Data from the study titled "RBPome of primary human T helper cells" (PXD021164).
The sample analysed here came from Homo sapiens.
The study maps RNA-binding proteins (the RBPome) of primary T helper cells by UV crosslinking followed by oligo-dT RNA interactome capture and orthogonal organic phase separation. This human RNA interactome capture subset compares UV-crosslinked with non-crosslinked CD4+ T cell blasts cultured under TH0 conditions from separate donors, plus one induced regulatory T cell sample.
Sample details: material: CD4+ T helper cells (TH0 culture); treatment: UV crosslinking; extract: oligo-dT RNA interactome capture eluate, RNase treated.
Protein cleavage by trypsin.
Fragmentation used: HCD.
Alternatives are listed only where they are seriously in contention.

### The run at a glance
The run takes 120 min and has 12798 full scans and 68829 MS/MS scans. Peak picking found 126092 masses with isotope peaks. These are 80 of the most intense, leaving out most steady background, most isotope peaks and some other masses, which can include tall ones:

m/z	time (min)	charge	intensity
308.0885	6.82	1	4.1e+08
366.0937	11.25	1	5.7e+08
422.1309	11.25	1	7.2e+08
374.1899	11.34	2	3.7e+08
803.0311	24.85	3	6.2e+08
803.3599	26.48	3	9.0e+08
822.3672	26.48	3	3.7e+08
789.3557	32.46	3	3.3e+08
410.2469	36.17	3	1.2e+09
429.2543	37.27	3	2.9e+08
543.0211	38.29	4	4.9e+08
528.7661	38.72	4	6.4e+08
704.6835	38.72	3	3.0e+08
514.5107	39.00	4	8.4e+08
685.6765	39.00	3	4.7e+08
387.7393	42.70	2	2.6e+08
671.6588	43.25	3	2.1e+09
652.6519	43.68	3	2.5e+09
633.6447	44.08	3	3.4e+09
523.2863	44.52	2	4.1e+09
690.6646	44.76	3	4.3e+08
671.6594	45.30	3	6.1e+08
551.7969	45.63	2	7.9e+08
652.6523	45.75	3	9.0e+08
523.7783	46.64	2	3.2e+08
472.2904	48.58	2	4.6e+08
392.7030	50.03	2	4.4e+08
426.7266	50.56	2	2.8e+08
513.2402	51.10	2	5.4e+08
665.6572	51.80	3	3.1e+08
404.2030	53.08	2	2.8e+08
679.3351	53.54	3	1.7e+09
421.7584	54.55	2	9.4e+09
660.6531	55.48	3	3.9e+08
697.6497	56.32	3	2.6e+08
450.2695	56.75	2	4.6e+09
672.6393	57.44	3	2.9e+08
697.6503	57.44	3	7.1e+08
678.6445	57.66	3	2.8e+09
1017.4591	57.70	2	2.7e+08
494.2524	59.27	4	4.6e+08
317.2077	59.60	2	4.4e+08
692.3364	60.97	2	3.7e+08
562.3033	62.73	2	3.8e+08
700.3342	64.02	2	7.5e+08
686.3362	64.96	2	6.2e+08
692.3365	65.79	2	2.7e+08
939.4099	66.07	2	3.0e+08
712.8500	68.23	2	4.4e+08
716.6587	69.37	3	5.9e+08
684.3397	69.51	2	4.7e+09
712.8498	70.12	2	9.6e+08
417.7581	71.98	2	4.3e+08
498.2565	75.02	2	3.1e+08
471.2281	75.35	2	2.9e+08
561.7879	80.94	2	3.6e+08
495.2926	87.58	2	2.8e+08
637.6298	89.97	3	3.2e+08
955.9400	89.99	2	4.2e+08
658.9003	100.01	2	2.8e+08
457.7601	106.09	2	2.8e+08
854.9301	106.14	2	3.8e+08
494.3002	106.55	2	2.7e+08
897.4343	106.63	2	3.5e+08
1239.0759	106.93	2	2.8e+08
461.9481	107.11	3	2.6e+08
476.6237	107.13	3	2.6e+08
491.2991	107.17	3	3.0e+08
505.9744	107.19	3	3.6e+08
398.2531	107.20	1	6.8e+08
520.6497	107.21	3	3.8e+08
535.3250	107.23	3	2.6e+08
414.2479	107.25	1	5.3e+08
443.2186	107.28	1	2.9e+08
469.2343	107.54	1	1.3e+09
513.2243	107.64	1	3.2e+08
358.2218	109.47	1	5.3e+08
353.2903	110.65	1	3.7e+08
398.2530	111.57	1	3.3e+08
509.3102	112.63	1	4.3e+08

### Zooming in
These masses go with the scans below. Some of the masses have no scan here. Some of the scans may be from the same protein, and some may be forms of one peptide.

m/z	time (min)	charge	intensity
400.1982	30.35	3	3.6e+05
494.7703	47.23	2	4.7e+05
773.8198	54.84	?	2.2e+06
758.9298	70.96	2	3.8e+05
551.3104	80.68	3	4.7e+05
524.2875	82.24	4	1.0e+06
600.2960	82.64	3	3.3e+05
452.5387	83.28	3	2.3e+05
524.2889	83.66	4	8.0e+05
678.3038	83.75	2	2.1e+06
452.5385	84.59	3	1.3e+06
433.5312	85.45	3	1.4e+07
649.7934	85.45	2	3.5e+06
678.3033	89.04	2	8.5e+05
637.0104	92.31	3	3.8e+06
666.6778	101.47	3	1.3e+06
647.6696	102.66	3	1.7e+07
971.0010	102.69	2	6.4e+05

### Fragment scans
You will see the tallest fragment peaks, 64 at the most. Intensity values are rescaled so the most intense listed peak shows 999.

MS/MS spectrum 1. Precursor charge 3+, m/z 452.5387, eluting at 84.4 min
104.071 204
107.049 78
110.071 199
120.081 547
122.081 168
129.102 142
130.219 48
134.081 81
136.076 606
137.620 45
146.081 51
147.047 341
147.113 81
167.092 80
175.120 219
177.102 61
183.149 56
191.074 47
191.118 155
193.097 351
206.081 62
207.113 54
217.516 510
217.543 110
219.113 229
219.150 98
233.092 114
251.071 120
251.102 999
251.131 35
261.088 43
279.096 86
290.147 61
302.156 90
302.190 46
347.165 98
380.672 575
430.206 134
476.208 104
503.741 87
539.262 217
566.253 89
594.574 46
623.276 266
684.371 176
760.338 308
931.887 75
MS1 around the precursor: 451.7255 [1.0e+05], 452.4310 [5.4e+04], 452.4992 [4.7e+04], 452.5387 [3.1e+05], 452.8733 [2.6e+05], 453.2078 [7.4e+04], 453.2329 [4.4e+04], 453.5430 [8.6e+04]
Fragment annotation: Imm-H at 110.07 | Imm-F at 120.08 | Imm-Y at 136.08 | y1 at 175.12 | internal AF-CO at 191.12 | internal AF at 219.11 | a2 at 251.10 | b2-H2O at 261.09 | b2 at 279.10 | y2 at 290.15 | y5 2+ at 380.67 | y6 2+ at 430.21 | y3 at 476.21 | y7 2+ at 503.74 | y8 2+ at 539.26 | y4 at 623.28 | y5 at 760.34
Top hit: DYAFVHFE[Carbamidomethyl]DR
Confidence in the match: 45%
Not ruled out: DYAFVHFED[Carbamidomethyl]R - 25%
The fragments leave the site open.
Protein: Heterogeneous nuclear ribonucleoprotein R (HNRNPR, O43390), if the peptide is right

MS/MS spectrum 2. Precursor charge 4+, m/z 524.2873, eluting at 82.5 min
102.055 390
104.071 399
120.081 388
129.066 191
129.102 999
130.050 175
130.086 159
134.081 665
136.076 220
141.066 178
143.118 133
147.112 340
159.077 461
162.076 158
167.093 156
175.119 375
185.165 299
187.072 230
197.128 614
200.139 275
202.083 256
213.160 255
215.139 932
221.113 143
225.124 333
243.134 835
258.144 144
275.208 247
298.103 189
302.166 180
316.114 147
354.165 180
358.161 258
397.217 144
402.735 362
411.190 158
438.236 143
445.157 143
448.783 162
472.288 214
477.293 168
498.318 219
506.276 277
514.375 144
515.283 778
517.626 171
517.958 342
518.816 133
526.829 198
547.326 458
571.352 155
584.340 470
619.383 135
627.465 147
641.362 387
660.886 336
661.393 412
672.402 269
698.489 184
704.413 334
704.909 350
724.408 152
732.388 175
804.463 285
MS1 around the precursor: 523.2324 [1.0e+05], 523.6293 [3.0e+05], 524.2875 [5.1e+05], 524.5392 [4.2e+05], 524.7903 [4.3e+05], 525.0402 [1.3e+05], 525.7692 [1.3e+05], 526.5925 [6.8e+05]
Fragment annotation: a1 at 102.06 | y1-H2O at 129.10 | y1-NH3 at 130.09 | y1 at 147.11 | a2 at 215.14 | b2-H2O at 225.12 | b2 at 243.13 | y2 at 275.21 | internal EGE-H2O at 298.10 | internal EGE at 316.11 | b3-H2O at 354.17 | b4-H2O at 411.19 | internal KPPD at 438.24 | y8 2+ at 448.78 | y9 2+ at 498.32 | y5 at 584.34 | y11 2+ at 619.38
Top hit: EIEGEE[Carbamidomethyl]IEIVLAKPPDKK
Confidence in the match: 15%
Not ruled out: EIEGE[Carbamidomethyl]EIEIVLAKPPDKK - 15%; EIE[Carbamidomethyl]GEEIEIVLAKPPDKK - 5%
The fragments leave the site open.
Protein: Heterogeneous nuclear ribonucleoprotein R (HNRNPR, O43390), if the peptide is right

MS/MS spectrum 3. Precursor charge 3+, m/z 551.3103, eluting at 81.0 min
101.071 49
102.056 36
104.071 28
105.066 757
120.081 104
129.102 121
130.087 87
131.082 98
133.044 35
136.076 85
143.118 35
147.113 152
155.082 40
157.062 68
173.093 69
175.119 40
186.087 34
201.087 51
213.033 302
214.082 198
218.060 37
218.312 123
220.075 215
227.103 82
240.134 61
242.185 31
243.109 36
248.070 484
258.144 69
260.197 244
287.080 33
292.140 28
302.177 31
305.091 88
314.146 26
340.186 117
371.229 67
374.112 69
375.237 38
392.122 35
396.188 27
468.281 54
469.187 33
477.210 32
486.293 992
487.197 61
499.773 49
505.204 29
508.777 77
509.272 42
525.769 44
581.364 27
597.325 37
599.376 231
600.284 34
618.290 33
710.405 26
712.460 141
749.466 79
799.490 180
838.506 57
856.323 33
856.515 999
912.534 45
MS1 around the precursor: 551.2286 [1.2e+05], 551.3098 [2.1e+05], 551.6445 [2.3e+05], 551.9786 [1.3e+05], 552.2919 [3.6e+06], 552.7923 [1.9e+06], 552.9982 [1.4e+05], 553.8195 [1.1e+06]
Fragment annotation: Imm-Q at 101.07 | a1 at 102.06 | y1-H2O at 129.10 | y1-NH3 at 130.09 | Imm-Y at 136.08 | y1 at 147.11 | a2 at 173.09 | b2 at 201.09 | y6 2+ at 375.24 | y6 at 749.47 | y7 at 912.53
Top hit: EALGGQALYPH[Carbamidomethyl]VLVK
Confidence in the match: 35%
Protein: Heterogeneous nuclear ribonucleoprotein U-like protein 1 (HNRNPUL1, Q9BUJ2), if the peptide is right

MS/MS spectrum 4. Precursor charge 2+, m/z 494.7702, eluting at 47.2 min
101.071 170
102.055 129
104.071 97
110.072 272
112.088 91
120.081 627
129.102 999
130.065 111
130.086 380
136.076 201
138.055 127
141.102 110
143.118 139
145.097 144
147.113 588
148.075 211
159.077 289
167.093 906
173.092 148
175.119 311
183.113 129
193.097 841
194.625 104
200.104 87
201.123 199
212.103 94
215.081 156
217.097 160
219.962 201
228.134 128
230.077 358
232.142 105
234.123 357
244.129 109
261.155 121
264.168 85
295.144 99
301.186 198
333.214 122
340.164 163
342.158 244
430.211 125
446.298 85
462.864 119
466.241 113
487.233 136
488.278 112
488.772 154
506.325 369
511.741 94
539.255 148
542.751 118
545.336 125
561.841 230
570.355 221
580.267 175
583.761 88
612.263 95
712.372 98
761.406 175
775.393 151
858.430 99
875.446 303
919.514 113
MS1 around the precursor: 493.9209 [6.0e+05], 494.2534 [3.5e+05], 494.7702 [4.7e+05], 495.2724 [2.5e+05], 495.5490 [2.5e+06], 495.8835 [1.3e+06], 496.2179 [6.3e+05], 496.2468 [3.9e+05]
Fragment annotation: Imm-E at 102.06 | y1-H2O at 129.10 | y1-NH3 at 130.09 | y1 at 147.11 | b2 at 228.13 | y3 at 333.21 | y4 at 446.30 | y6 at 761.41 | y7 at 875.45
Top hit: INE[Carbamidomethyl]EISVK
Confidence in the match: 20%
Not ruled out: INEE[Carbamidomethyl]ISVK - 15%
The fragments leave the site open.
Protein: Heterogeneous nuclear ribonucleoprotein U-like protein 1 (HNRNPUL1, Q9BUJ2), if the peptide is right

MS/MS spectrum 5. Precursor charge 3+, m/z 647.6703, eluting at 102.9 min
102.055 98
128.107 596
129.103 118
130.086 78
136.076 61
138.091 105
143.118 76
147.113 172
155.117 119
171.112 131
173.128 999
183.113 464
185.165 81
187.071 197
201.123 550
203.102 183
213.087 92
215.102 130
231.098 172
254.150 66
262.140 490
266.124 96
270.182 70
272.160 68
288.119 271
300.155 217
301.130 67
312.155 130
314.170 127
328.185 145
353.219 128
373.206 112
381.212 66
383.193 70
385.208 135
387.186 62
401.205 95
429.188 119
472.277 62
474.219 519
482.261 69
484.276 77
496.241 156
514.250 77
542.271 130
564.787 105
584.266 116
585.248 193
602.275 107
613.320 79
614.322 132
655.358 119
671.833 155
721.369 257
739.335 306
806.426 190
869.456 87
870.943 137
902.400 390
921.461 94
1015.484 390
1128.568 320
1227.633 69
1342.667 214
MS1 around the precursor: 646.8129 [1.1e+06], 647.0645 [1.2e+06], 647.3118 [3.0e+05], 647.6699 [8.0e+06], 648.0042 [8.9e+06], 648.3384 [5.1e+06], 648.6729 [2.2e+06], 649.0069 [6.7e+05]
Fragment annotation: Imm-E at 102.06 | y1-H2O at 129.10 | y1-NH3 at 130.09 | Imm-Y at 136.08 | internal GL-CO at 143.12 | y1 at 147.11 | internal GL at 171.11 | a2 at 173.13 | b2-H2O at 183.11 | internal EG at 187.07 | b2 at 201.12 | internal TE-CO at 203.10 | internal PD at 213.09 | internal VD at 215.10 | internal TE at 231.10 | y2 at 262.14 | internal HQ at 266.12 | internal GLV at 270.18 | internal TEG at 288.12 | internal EGL at 300.16 | internal YH at 301.13 | b3-H2O at 312.16 | internal VDV at 314.17 | internal LVD at 328.19 | internal GLVD at 385.21 | b4 at 387.19 | internal TEGL at 401.21 | internal YHQ at 429.19 | y4 at 474.22 | b5-H2O at 482.26 | internal LYHQ at 542.27 | y9 2+ at 564.79 | y5-H2O at 584.27 | y5-NH3 at 585.25 | y5 at 602.28 | y10 2+ at 614.32 | y11 2+ at 671.83 | y12 2+ at 721.37 | y6 at 739.34 | y14 2+ at 806.43 | y15 2+ at 870.94 | y7 at 902.40 | y16 2+ at 921.46 | y8 at 1015.48 | y9 at 1128.57 | y10 at 1227.63 | y11 at 1342.67
Top hit: VTEGLVDVILYHQPDDK
Confidence in the match: 99%
Protein: Heterogeneous nuclear ribonucleoprotein R (HNRNPR, O43390)

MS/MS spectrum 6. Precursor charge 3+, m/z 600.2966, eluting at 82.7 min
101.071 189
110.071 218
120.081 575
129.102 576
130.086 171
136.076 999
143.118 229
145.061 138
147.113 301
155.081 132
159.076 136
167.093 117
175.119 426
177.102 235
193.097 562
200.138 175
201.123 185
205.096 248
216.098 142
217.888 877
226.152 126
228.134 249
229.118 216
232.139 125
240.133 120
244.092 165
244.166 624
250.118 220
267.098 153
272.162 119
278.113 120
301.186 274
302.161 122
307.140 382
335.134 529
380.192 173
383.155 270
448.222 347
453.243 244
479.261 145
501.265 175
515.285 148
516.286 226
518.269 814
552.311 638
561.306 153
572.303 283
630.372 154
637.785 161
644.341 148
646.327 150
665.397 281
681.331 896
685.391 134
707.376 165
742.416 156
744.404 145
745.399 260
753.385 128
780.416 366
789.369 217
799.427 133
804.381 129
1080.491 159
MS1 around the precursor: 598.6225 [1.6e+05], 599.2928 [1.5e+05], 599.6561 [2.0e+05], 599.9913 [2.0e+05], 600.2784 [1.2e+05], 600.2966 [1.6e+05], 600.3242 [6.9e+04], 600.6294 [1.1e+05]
Fragment annotation: Imm-Q at 101.07 | Imm-Y at 136.08 | y1 at 175.12 | internal GSA at 216.10 | a2 at 307.14 | b2 at 335.13 | b3 at 448.22 | y5 at 518.27 | b4 at 561.31 | y6 at 681.33 | b6 at 804.38
Top hit: [Carbamidomethyl]-NYILDQTNVYGSAQR
Confidence in the match: 65%
Protein: Heterogeneous nuclear ribonucleoprotein U-like protein 1 (HNRNPUL1, Q9BUJ2), if the peptide is right

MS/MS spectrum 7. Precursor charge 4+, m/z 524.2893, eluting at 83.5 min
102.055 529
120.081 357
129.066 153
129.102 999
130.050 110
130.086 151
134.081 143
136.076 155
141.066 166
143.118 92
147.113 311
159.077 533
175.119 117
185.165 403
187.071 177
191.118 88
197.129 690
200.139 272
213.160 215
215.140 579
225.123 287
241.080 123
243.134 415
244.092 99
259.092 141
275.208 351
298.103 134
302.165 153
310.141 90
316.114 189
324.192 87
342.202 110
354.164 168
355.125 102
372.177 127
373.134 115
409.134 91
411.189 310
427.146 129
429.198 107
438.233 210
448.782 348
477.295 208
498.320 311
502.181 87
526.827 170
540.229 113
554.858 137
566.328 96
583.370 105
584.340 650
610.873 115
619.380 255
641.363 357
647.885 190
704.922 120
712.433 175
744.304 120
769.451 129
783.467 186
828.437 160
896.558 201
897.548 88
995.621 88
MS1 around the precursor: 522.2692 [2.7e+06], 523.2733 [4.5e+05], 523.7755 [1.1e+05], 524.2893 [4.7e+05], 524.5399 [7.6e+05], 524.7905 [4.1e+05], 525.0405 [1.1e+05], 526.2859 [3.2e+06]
Fragment annotation: a1 at 102.06 | y1-H2O at 129.10 | y1-NH3 at 130.09 | y1 at 147.11 | internal EG-CO at 159.08 | internal IV-CO at 185.17 | internal EG at 187.07 | internal AK at 200.14 | internal IV at 213.16 | a2 at 215.14 | b2-H2O at 225.12 | b2 at 243.13 | y2 at 275.21 | internal EE[Carbamidomethyl]-H2O at 298.10 | internal PPD at 310.14 | internal EE[Carbamidomethyl] at 316.11 | internal EIV-H2O at 324.19 | internal EIV at 342.20 | b3-H2O at 354.16 | internal GEE[Carbamidomethyl]-H2O at 355.13 | b3 at 372.18 | internal GEE[Carbamidomethyl] at 373.13 | b4-H2O at 411.19 | b4 at 429.20 | internal KPPD at 438.23 | y8 2+ at 448.78 | y9 2+ at 498.32 | internal EGEE[Carbamidomethyl] at 502.18 | b5-H2O at 540.23 | y10 2+ at 554.86 | y5-H2O at 566.33 | y5 at 584.34 | y11 2+ at 619.38 | y6 at 712.43 | b6 at 744.30 | y7 at 783.47 | y8 at 896.56 | y9 at 995.62
Top hit: EIEGEE[Carbamidomethyl]IEIVLAKPPDKK
Confidence in the match: 60%
Not ruled out: EIEGE[Carbamidomethyl]EIEIVLAKPPDKK - 10%
The fragments leave the site open.
Protein: Heterogeneous nuclear ribonucleoprotein R (HNRNPR, O43390), if the peptide is right

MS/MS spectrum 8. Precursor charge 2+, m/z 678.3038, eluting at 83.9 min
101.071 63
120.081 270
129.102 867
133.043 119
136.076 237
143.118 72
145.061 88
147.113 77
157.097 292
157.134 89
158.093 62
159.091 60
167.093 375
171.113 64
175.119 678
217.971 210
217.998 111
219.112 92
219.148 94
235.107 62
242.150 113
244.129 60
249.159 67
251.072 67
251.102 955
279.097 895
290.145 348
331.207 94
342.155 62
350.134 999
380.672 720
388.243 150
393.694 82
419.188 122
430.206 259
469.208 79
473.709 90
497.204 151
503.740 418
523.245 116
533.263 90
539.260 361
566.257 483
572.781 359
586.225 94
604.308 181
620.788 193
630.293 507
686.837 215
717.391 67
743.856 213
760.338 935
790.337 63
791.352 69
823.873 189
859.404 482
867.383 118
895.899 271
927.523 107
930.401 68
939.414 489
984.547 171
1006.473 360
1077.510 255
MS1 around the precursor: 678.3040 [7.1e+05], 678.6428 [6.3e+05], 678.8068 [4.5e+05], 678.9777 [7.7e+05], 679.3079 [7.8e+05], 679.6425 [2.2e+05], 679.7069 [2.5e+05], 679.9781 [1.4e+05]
Fragment annotation: Imm-F at 120.08 | Imm-Y at 136.08 | y1-NH3 at 158.09 | y1 at 175.12 | internal AF at 219.11 | internal YA at 235.11 | a2 at 251.10 | b2 at 279.10 | y2 at 290.15 | internal H[Carbamidomethyl]F at 342.16 | b3 at 350.13 | y5 2+ at 380.67 | y3 at 419.19 | y6 2+ at 430.21 | a4 at 469.21 | b4 at 497.20 | y7 2+ at 503.74 | y8 2+ at 539.26 | y4 at 566.26 | internal H[Carbamidomethyl]FED at 586.23 | y9 2+ at 620.79 | y5 at 760.34 | y6 at 859.40 | y7 at 1006.47 | y8 at 1077.51
Top hit: DYAFVH[Carbamidomethyl]FEDR
Confidence in the match: 90%
Protein: Heterogeneous nuclear ribonucleoprotein R (HNRNPR, O43390)

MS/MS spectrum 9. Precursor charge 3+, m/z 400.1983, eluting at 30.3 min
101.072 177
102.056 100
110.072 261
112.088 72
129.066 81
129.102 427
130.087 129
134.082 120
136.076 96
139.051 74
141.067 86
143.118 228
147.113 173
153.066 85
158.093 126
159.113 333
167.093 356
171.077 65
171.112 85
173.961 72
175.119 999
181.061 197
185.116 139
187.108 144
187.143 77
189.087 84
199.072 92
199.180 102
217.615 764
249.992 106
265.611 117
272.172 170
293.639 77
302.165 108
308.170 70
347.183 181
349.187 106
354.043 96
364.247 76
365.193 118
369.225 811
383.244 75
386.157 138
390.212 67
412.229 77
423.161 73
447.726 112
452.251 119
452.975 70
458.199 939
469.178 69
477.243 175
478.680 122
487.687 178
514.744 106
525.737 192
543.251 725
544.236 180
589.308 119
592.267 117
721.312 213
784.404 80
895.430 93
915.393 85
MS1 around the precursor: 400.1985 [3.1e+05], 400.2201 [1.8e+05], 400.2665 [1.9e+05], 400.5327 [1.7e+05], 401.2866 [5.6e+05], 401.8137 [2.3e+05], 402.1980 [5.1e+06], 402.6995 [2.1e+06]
Fragment annotation: Imm-E at 102.06 | Imm-H at 110.07 | Imm-R-NH3 at 112.09 | a2 at 143.12 | y1-NH3 at 158.09 | b2 at 171.11 | y1 at 175.12 | internal GIH[Carbamidomethyl] at 365.19 | y3 at 390.21 | y7 2+ at 458.20 | y4 at 477.24 | y8 2+ at 514.74 | y9 2+ at 543.25 | b5-H2O at 589.31 | y5 at 592.27 | y6 at 721.31 | y7 at 915.39
Top hit: LGIH[Carbamidomethyl]EDSTNR
Confidence in the match: 75%
Protein: Heat shock protein HSP 90-beta (HSP90AB1, P08238), if the peptide is right

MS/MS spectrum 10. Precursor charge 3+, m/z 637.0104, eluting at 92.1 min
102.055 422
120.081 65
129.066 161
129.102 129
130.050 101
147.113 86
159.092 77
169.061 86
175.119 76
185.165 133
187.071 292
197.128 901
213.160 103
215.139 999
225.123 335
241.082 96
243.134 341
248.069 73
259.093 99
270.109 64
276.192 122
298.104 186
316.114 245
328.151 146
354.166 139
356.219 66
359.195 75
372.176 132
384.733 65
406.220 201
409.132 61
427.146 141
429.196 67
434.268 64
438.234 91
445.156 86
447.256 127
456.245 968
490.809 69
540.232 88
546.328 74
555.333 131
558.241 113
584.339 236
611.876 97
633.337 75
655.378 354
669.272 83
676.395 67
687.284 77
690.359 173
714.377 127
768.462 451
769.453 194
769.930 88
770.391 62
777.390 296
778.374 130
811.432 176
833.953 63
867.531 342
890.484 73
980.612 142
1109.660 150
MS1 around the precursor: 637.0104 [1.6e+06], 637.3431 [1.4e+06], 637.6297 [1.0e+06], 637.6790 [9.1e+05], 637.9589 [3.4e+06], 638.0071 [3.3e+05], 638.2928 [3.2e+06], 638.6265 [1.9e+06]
Fragment annotation: a1 at 102.06 | y1-H2O at 129.10 | y1 at 147.11 | internal EG-H2O at 169.06 | internal IV-CO at 185.17 | internal EG at 187.07 | internal IV at 213.16 | a2 at 215.14 | b2-H2O at 225.12 | internal EE-H2O at 241.08 | b2 at 243.13 | internal EE at 259.09 | internal EGE-H2O at 298.10 | internal EGE at 316.11 | b3-H2O at 354.17 | internal IEI at 356.22 | y3 at 359.20 | b3 at 372.18 | y7 2+ at 384.73 | b4 at 429.20 | y8 2+ at 434.27 | y4-H2O at 438.23 | internal EGEE at 445.16 | y4 at 456.25 | y9 2+ at 490.81 | b5-H2O at 540.23 | y10-H2O 2+ at 546.33 | y10 2+ at 555.33 | b5 at 558.24 | y5 at 584.34 | y11 2+ at 611.88 | y6 at 655.38 | b6-H2O at 669.27 | y12 2+ at 676.40 | b6 at 687.28 | y7 at 768.46 | y15 2+ at 833.95 | y8 at 867.53 | y16 2+ at 890.48 | y9 at 980.61 | y10 at 1109.66
Top hit: EIEGEEIEIVLAKPPDK
Confidence in the match: 99%
Protein: Heterogeneous nuclear ribonucleoprotein R (HNRNPR, O43390)

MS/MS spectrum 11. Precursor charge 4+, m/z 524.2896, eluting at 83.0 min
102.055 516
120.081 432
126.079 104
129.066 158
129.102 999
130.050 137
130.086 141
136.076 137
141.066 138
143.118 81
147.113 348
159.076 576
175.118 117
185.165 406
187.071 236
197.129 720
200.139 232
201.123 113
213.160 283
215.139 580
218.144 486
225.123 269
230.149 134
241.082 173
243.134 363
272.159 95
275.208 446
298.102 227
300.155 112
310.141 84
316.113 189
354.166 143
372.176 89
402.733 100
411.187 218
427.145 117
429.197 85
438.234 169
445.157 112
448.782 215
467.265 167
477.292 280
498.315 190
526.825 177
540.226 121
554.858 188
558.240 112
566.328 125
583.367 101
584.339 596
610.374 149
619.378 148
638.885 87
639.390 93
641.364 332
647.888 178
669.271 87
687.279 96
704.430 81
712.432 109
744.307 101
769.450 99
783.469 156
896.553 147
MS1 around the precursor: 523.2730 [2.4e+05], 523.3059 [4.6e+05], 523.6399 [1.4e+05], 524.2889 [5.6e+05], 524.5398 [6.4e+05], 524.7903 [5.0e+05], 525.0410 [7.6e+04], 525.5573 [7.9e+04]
Fragment annotation: no assignments
Top hit: none found

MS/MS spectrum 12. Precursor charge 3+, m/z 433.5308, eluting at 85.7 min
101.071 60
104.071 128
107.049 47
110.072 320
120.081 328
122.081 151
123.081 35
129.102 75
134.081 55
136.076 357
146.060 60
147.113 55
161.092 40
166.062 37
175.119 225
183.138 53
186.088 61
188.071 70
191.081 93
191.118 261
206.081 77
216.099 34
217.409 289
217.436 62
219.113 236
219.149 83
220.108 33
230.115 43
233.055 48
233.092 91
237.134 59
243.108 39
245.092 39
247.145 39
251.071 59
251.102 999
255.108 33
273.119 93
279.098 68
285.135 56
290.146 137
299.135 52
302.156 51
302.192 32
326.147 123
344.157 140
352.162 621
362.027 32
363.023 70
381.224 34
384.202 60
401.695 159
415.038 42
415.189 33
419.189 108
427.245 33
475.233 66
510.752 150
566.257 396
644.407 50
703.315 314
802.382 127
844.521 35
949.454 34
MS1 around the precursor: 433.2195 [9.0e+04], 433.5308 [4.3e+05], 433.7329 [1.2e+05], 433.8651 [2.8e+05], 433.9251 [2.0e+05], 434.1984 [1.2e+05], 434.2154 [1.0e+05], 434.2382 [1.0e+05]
Compared with scan 8, the neutral mass is about 57.02 Da lighter. Shared peaks include that scan's b2, y1, y2, y3 and y4. Shifted by that mass, divided by the ion's charge: that scan's y5 to 703.32, y5 2+ to 352.16, y6 to 802.38, y6 2+ to 401.70, y7 to 949.45.
Fragment annotation: Imm-H at 110.07 | Imm-F at 120.08 | Imm-Y at 136.08 | y1 at 175.12 | internal AF-CO at 191.12 | internal AF at 219.11 | internal FV-CO at 219.15 | internal VH at 237.13 | internal FV at 247.15 | a2 at 251.10 | y2-NH3 at 273.12 | b2 at 279.10 | internal HF at 285.14 | y2 at 290.15 | y5 2+ at 352.16 | internal FVH at 384.20 | y6 2+ at 401.70 | y3 at 419.19 | y7 2+ at 475.23 | y8 2+ at 510.75 | y4 at 566.26 | y5 at 703.32 | y6 at 802.38 | y7 at 949.45
Top hit: DYAFVHFEDR
Confidence in the match: 99%
Protein: Heterogeneous nuclear ribonucleoprotein R (HNRNPR, O43390)

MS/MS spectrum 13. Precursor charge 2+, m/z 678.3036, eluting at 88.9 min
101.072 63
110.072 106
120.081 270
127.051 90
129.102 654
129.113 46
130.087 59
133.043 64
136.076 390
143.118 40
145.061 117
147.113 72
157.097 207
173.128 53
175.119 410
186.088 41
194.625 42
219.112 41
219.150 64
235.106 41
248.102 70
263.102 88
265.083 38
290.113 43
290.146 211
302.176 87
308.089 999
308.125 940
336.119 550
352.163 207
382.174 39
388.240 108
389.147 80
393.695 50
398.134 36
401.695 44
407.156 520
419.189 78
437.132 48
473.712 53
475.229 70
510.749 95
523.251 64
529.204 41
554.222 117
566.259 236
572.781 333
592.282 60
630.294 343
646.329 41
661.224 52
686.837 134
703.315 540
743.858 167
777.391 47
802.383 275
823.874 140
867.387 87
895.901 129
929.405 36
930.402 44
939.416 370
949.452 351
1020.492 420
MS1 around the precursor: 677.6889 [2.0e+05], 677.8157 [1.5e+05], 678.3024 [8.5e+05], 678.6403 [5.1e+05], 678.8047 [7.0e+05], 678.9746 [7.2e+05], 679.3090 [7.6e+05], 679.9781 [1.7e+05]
Same precursor as scan 8, but 5 min later. A modification may sit on another residue here, which would move the fragments between the two sites. The peaks in common include scan 8's y1, y2, y3 and y4.
Fragment annotation: Imm-H at 110.07 | Imm-F at 120.08 | Imm-R at 129.11 | Imm-Y at 136.08 | a1 at 145.06 | y1 at 175.12 | internal AF at 219.11 | internal YA at 235.11 | y2 at 290.15 | a2 at 308.13 | b2 at 336.12 | y5 2+ at 352.16 | internal YAF at 382.17 | b3-H2O at 389.15 | y6 2+ at 401.70 | b3 at 407.16 | y3 at 419.19 | y7 2+ at 475.23 | y8 2+ at 510.75 | internal HFED at 529.20 | b4 at 554.22 | y4 at 566.26 | y9 2+ at 592.28 | y5 at 703.32 | y6 at 802.38 | y7 at 949.45 | y8 at 1020.49
Top hit: D[Carbamidomethyl]YAFVHFEDR
Confidence in the match: 65%
Not ruled out: [Carbamidomethyl]-DYAFVHFEDR - 25%
The fragments leave the site open.
Protein: Heterogeneous nuclear ribonucleoprotein R (HNRNPR, O43390)

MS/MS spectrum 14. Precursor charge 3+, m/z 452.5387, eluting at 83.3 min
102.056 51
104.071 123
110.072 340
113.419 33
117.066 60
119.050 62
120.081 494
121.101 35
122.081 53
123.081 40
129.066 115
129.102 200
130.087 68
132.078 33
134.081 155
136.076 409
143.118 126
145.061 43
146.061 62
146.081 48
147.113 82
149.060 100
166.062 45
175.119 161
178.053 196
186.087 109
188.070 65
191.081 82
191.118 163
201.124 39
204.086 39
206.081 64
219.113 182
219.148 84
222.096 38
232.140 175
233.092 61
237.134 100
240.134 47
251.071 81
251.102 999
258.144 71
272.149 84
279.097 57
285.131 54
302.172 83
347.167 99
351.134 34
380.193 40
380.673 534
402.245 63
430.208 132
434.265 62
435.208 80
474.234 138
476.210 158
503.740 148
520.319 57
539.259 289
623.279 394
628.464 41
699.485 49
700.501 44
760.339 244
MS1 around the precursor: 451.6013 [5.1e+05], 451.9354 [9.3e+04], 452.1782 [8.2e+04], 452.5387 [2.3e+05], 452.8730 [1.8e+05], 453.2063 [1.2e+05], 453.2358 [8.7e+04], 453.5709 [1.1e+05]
Same neutral mass as scan 8, in a different charge state. A modification may sit on another residue here, which would move the fragments between the two sites. The peaks in common include scan 8's b2, y1, y5, y5 2+, y6 2+, y7 2+ and y8 2+.
Fragment annotation: Imm-E at 102.06 | Imm-H at 110.07 | Imm-F at 120.08 | Imm-Y at 136.08 | y1 at 175.12 | internal AF-CO at 191.12 | internal AF at 219.11 | internal VH at 237.13 | a2 at 251.10 | b2 at 279.10 | y2 at 347.17 | y5 2+ at 380.67 | y6 2+ at 430.21 | y3 at 476.21 | y7 2+ at 503.74 | y8 2+ at 539.26 | y4 at 623.28 | y5 at 760.34
Top hit: DYAFVHFED[Carbamidomethyl]R
Confidence in the match: 70%
Protein: Heterogeneous nuclear ribonucleoprotein R (HNRNPR, O43390), if the peptide is right

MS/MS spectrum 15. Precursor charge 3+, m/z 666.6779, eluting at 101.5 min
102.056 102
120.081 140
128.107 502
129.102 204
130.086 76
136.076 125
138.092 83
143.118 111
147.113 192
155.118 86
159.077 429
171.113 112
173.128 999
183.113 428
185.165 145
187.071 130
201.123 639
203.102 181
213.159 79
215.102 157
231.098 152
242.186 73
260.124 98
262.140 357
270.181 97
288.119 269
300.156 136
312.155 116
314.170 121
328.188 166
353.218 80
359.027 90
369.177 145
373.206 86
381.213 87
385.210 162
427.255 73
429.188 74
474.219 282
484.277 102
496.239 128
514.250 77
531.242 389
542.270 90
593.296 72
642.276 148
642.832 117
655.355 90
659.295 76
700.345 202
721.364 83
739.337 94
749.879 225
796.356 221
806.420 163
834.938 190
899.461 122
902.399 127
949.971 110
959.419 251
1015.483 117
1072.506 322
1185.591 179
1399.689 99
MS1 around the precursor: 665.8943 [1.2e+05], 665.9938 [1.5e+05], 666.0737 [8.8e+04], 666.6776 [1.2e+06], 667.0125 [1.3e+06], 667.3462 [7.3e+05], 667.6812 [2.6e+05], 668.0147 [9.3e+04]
Compared with scan 5, the neutral mass is about 57.02 Da heavier. The peaks in common include scan 5's b2, y1 and y2. Moved by the same mass: scan 5's y4 to 531.24, y5 to 659.30, y6 to 796.36, y7 to 959.42, y8 to 1072.51.
Fragment annotation: Imm-E at 102.06 | y1-H2O at 129.10 | y1-NH3 at 130.09 | Imm-Y at 136.08 | internal GL-CO at 143.12 | y1 at 147.11 | internal EG-CO at 159.08 | internal GL at 171.11 | a2 at 173.13 | b2-H2O at 183.11 | internal LV-CO at 185.17 | internal EG at 187.07 | b2 at 201.12 | internal TE-CO at 203.10 | internal LV at 213.16 | internal VD at 215.10 | internal TE at 231.10 | y2 at 262.14 | internal GLV at 270.18 | internal TEG at 288.12 | internal EGL at 300.16 | b3-H2O at 312.16 | internal VDV at 314.17 | internal LVD at 328.19 | b4-H2O at 369.18 | internal GLVD at 385.21 | internal LVDV at 427.26 | internal YHQ at 429.19 | y4 at 531.24 | internal LYHQ at 542.27 | y9 2+ at 593.30 | y5-NH3 at 642.28 | y10 2+ at 642.83 | y5 at 659.30 | y11 2+ at 700.35 | y12 2+ at 749.88 | y6 at 796.36 | y13 2+ at 806.42 | y14 2+ at 834.94 | y15 2+ at 899.46 | y16 2+ at 949.97 | y7 at 959.42 | y8 at 1072.51 | y9 at 1185.59 | y11 at 1399.69
Top hit: VTEGLVDVILYHQPD[Carbamidomethyl]DK
Confidence in the match: 70%
Protein: Heterogeneous nuclear ribonucleoprotein R (HNRNPR, O43390), if the peptide is right

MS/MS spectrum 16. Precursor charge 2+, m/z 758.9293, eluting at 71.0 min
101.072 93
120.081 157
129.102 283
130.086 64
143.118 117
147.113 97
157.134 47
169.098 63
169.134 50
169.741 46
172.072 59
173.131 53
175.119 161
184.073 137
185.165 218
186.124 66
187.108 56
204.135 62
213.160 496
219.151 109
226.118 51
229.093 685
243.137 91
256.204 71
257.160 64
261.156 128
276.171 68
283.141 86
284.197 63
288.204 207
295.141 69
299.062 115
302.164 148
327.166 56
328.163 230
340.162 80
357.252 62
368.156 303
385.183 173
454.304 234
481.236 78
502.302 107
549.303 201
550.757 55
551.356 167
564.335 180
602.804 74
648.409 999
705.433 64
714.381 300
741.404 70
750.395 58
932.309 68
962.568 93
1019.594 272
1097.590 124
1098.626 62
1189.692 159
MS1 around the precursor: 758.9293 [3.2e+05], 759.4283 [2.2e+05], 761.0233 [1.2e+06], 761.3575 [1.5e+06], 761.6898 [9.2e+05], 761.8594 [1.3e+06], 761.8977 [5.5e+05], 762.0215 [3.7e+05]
Fragment annotation: y1-H2O at 129.10 | y1-NH3 at 130.09 | y1 at 147.11 | b2 at 229.09 | b3 at 328.16 | y3 at 357.25 | b4-NH3 at 368.16 | b4 at 385.18 | y4 at 454.30 | b5-NH3 at 481.24 | internal PPPPI at 502.30 | y5 at 551.36 | y6 at 648.41 | y10 at 962.57 | y11 at 1019.59 | y13 at 1189.69
Top hit: [Carbamidomethyl]-GNVGIGGSAVPPPPIK
Confidence in the match: 70%
Protein: YTH domain-containing family protein 3 (YTHDF3, Q7Z739), if the peptide is right

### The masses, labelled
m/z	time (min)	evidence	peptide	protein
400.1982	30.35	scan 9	LGIH[Carbamidomethyl]EDSTNR (uncertain)	HSP90AB1, if the peptide is right
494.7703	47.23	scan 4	INE[Carbamidomethyl]EISVK (only a guess)	HNRNPUL1, if the peptide is right
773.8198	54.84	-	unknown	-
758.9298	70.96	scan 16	[Carbamidomethyl]-GNVGIGGSAVPPPPIK (uncertain)	YTHDF3, if the peptide is right
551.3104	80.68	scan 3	EALGGQALYPH[Carbamidomethyl]VLVK (only a guess)	HNRNPUL1, if the peptide is right
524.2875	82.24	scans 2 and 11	EIEGEE[Carbamidomethyl]IEIVLAKPPDKK (only a guess)	HNRNPR, if the peptide is right
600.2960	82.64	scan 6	[Carbamidomethyl]-NYILDQTNVYGSAQR (uncertain)	HNRNPUL1, if the peptide is right
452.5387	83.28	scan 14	DYAFVHFED[Carbamidomethyl]R (uncertain)	HNRNPR, if the peptide is right
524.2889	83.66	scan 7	EIEGEE[Carbamidomethyl]IEIVLAKPPDKK (uncertain)	HNRNPR, if the peptide is right
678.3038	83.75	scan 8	DYAFVH[Carbamidomethyl]FEDR	HNRNPR
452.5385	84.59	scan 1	DYAFVHFE[Carbamidomethyl]DR (only a guess)	HNRNPR, if the peptide is right
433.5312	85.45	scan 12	DYAFVHFEDR	HNRNPR
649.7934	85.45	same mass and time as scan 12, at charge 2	DYAFVHFEDR	HNRNPR
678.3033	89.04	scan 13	D[Carbamidomethyl]YAFVHFEDR (site uncertain)	HNRNPR
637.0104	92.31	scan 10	EIEGEEIEIVLAKPPDK	HNRNPR
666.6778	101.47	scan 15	VTEGLVDVILYHQPD[Carbamidomethyl]DK (uncertain)	HNRNPR, if the peptide is right
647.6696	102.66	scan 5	VTEGLVDVILYHQPDDK	HNRNPR
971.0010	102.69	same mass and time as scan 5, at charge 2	VTEGLVDVILYHQPDDK	HNRNPR

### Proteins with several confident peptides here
- Scans 5, 8, 10, 12 and 13: 3 peptides of Heterogeneous nuclear ribonucleoprotein R (HNRNPR, O43390). These scans cover residues 269-285, 375-384 and 398-414 of its 633 residues. Scans 1, 2, 7, 14 and 15 may belong here too.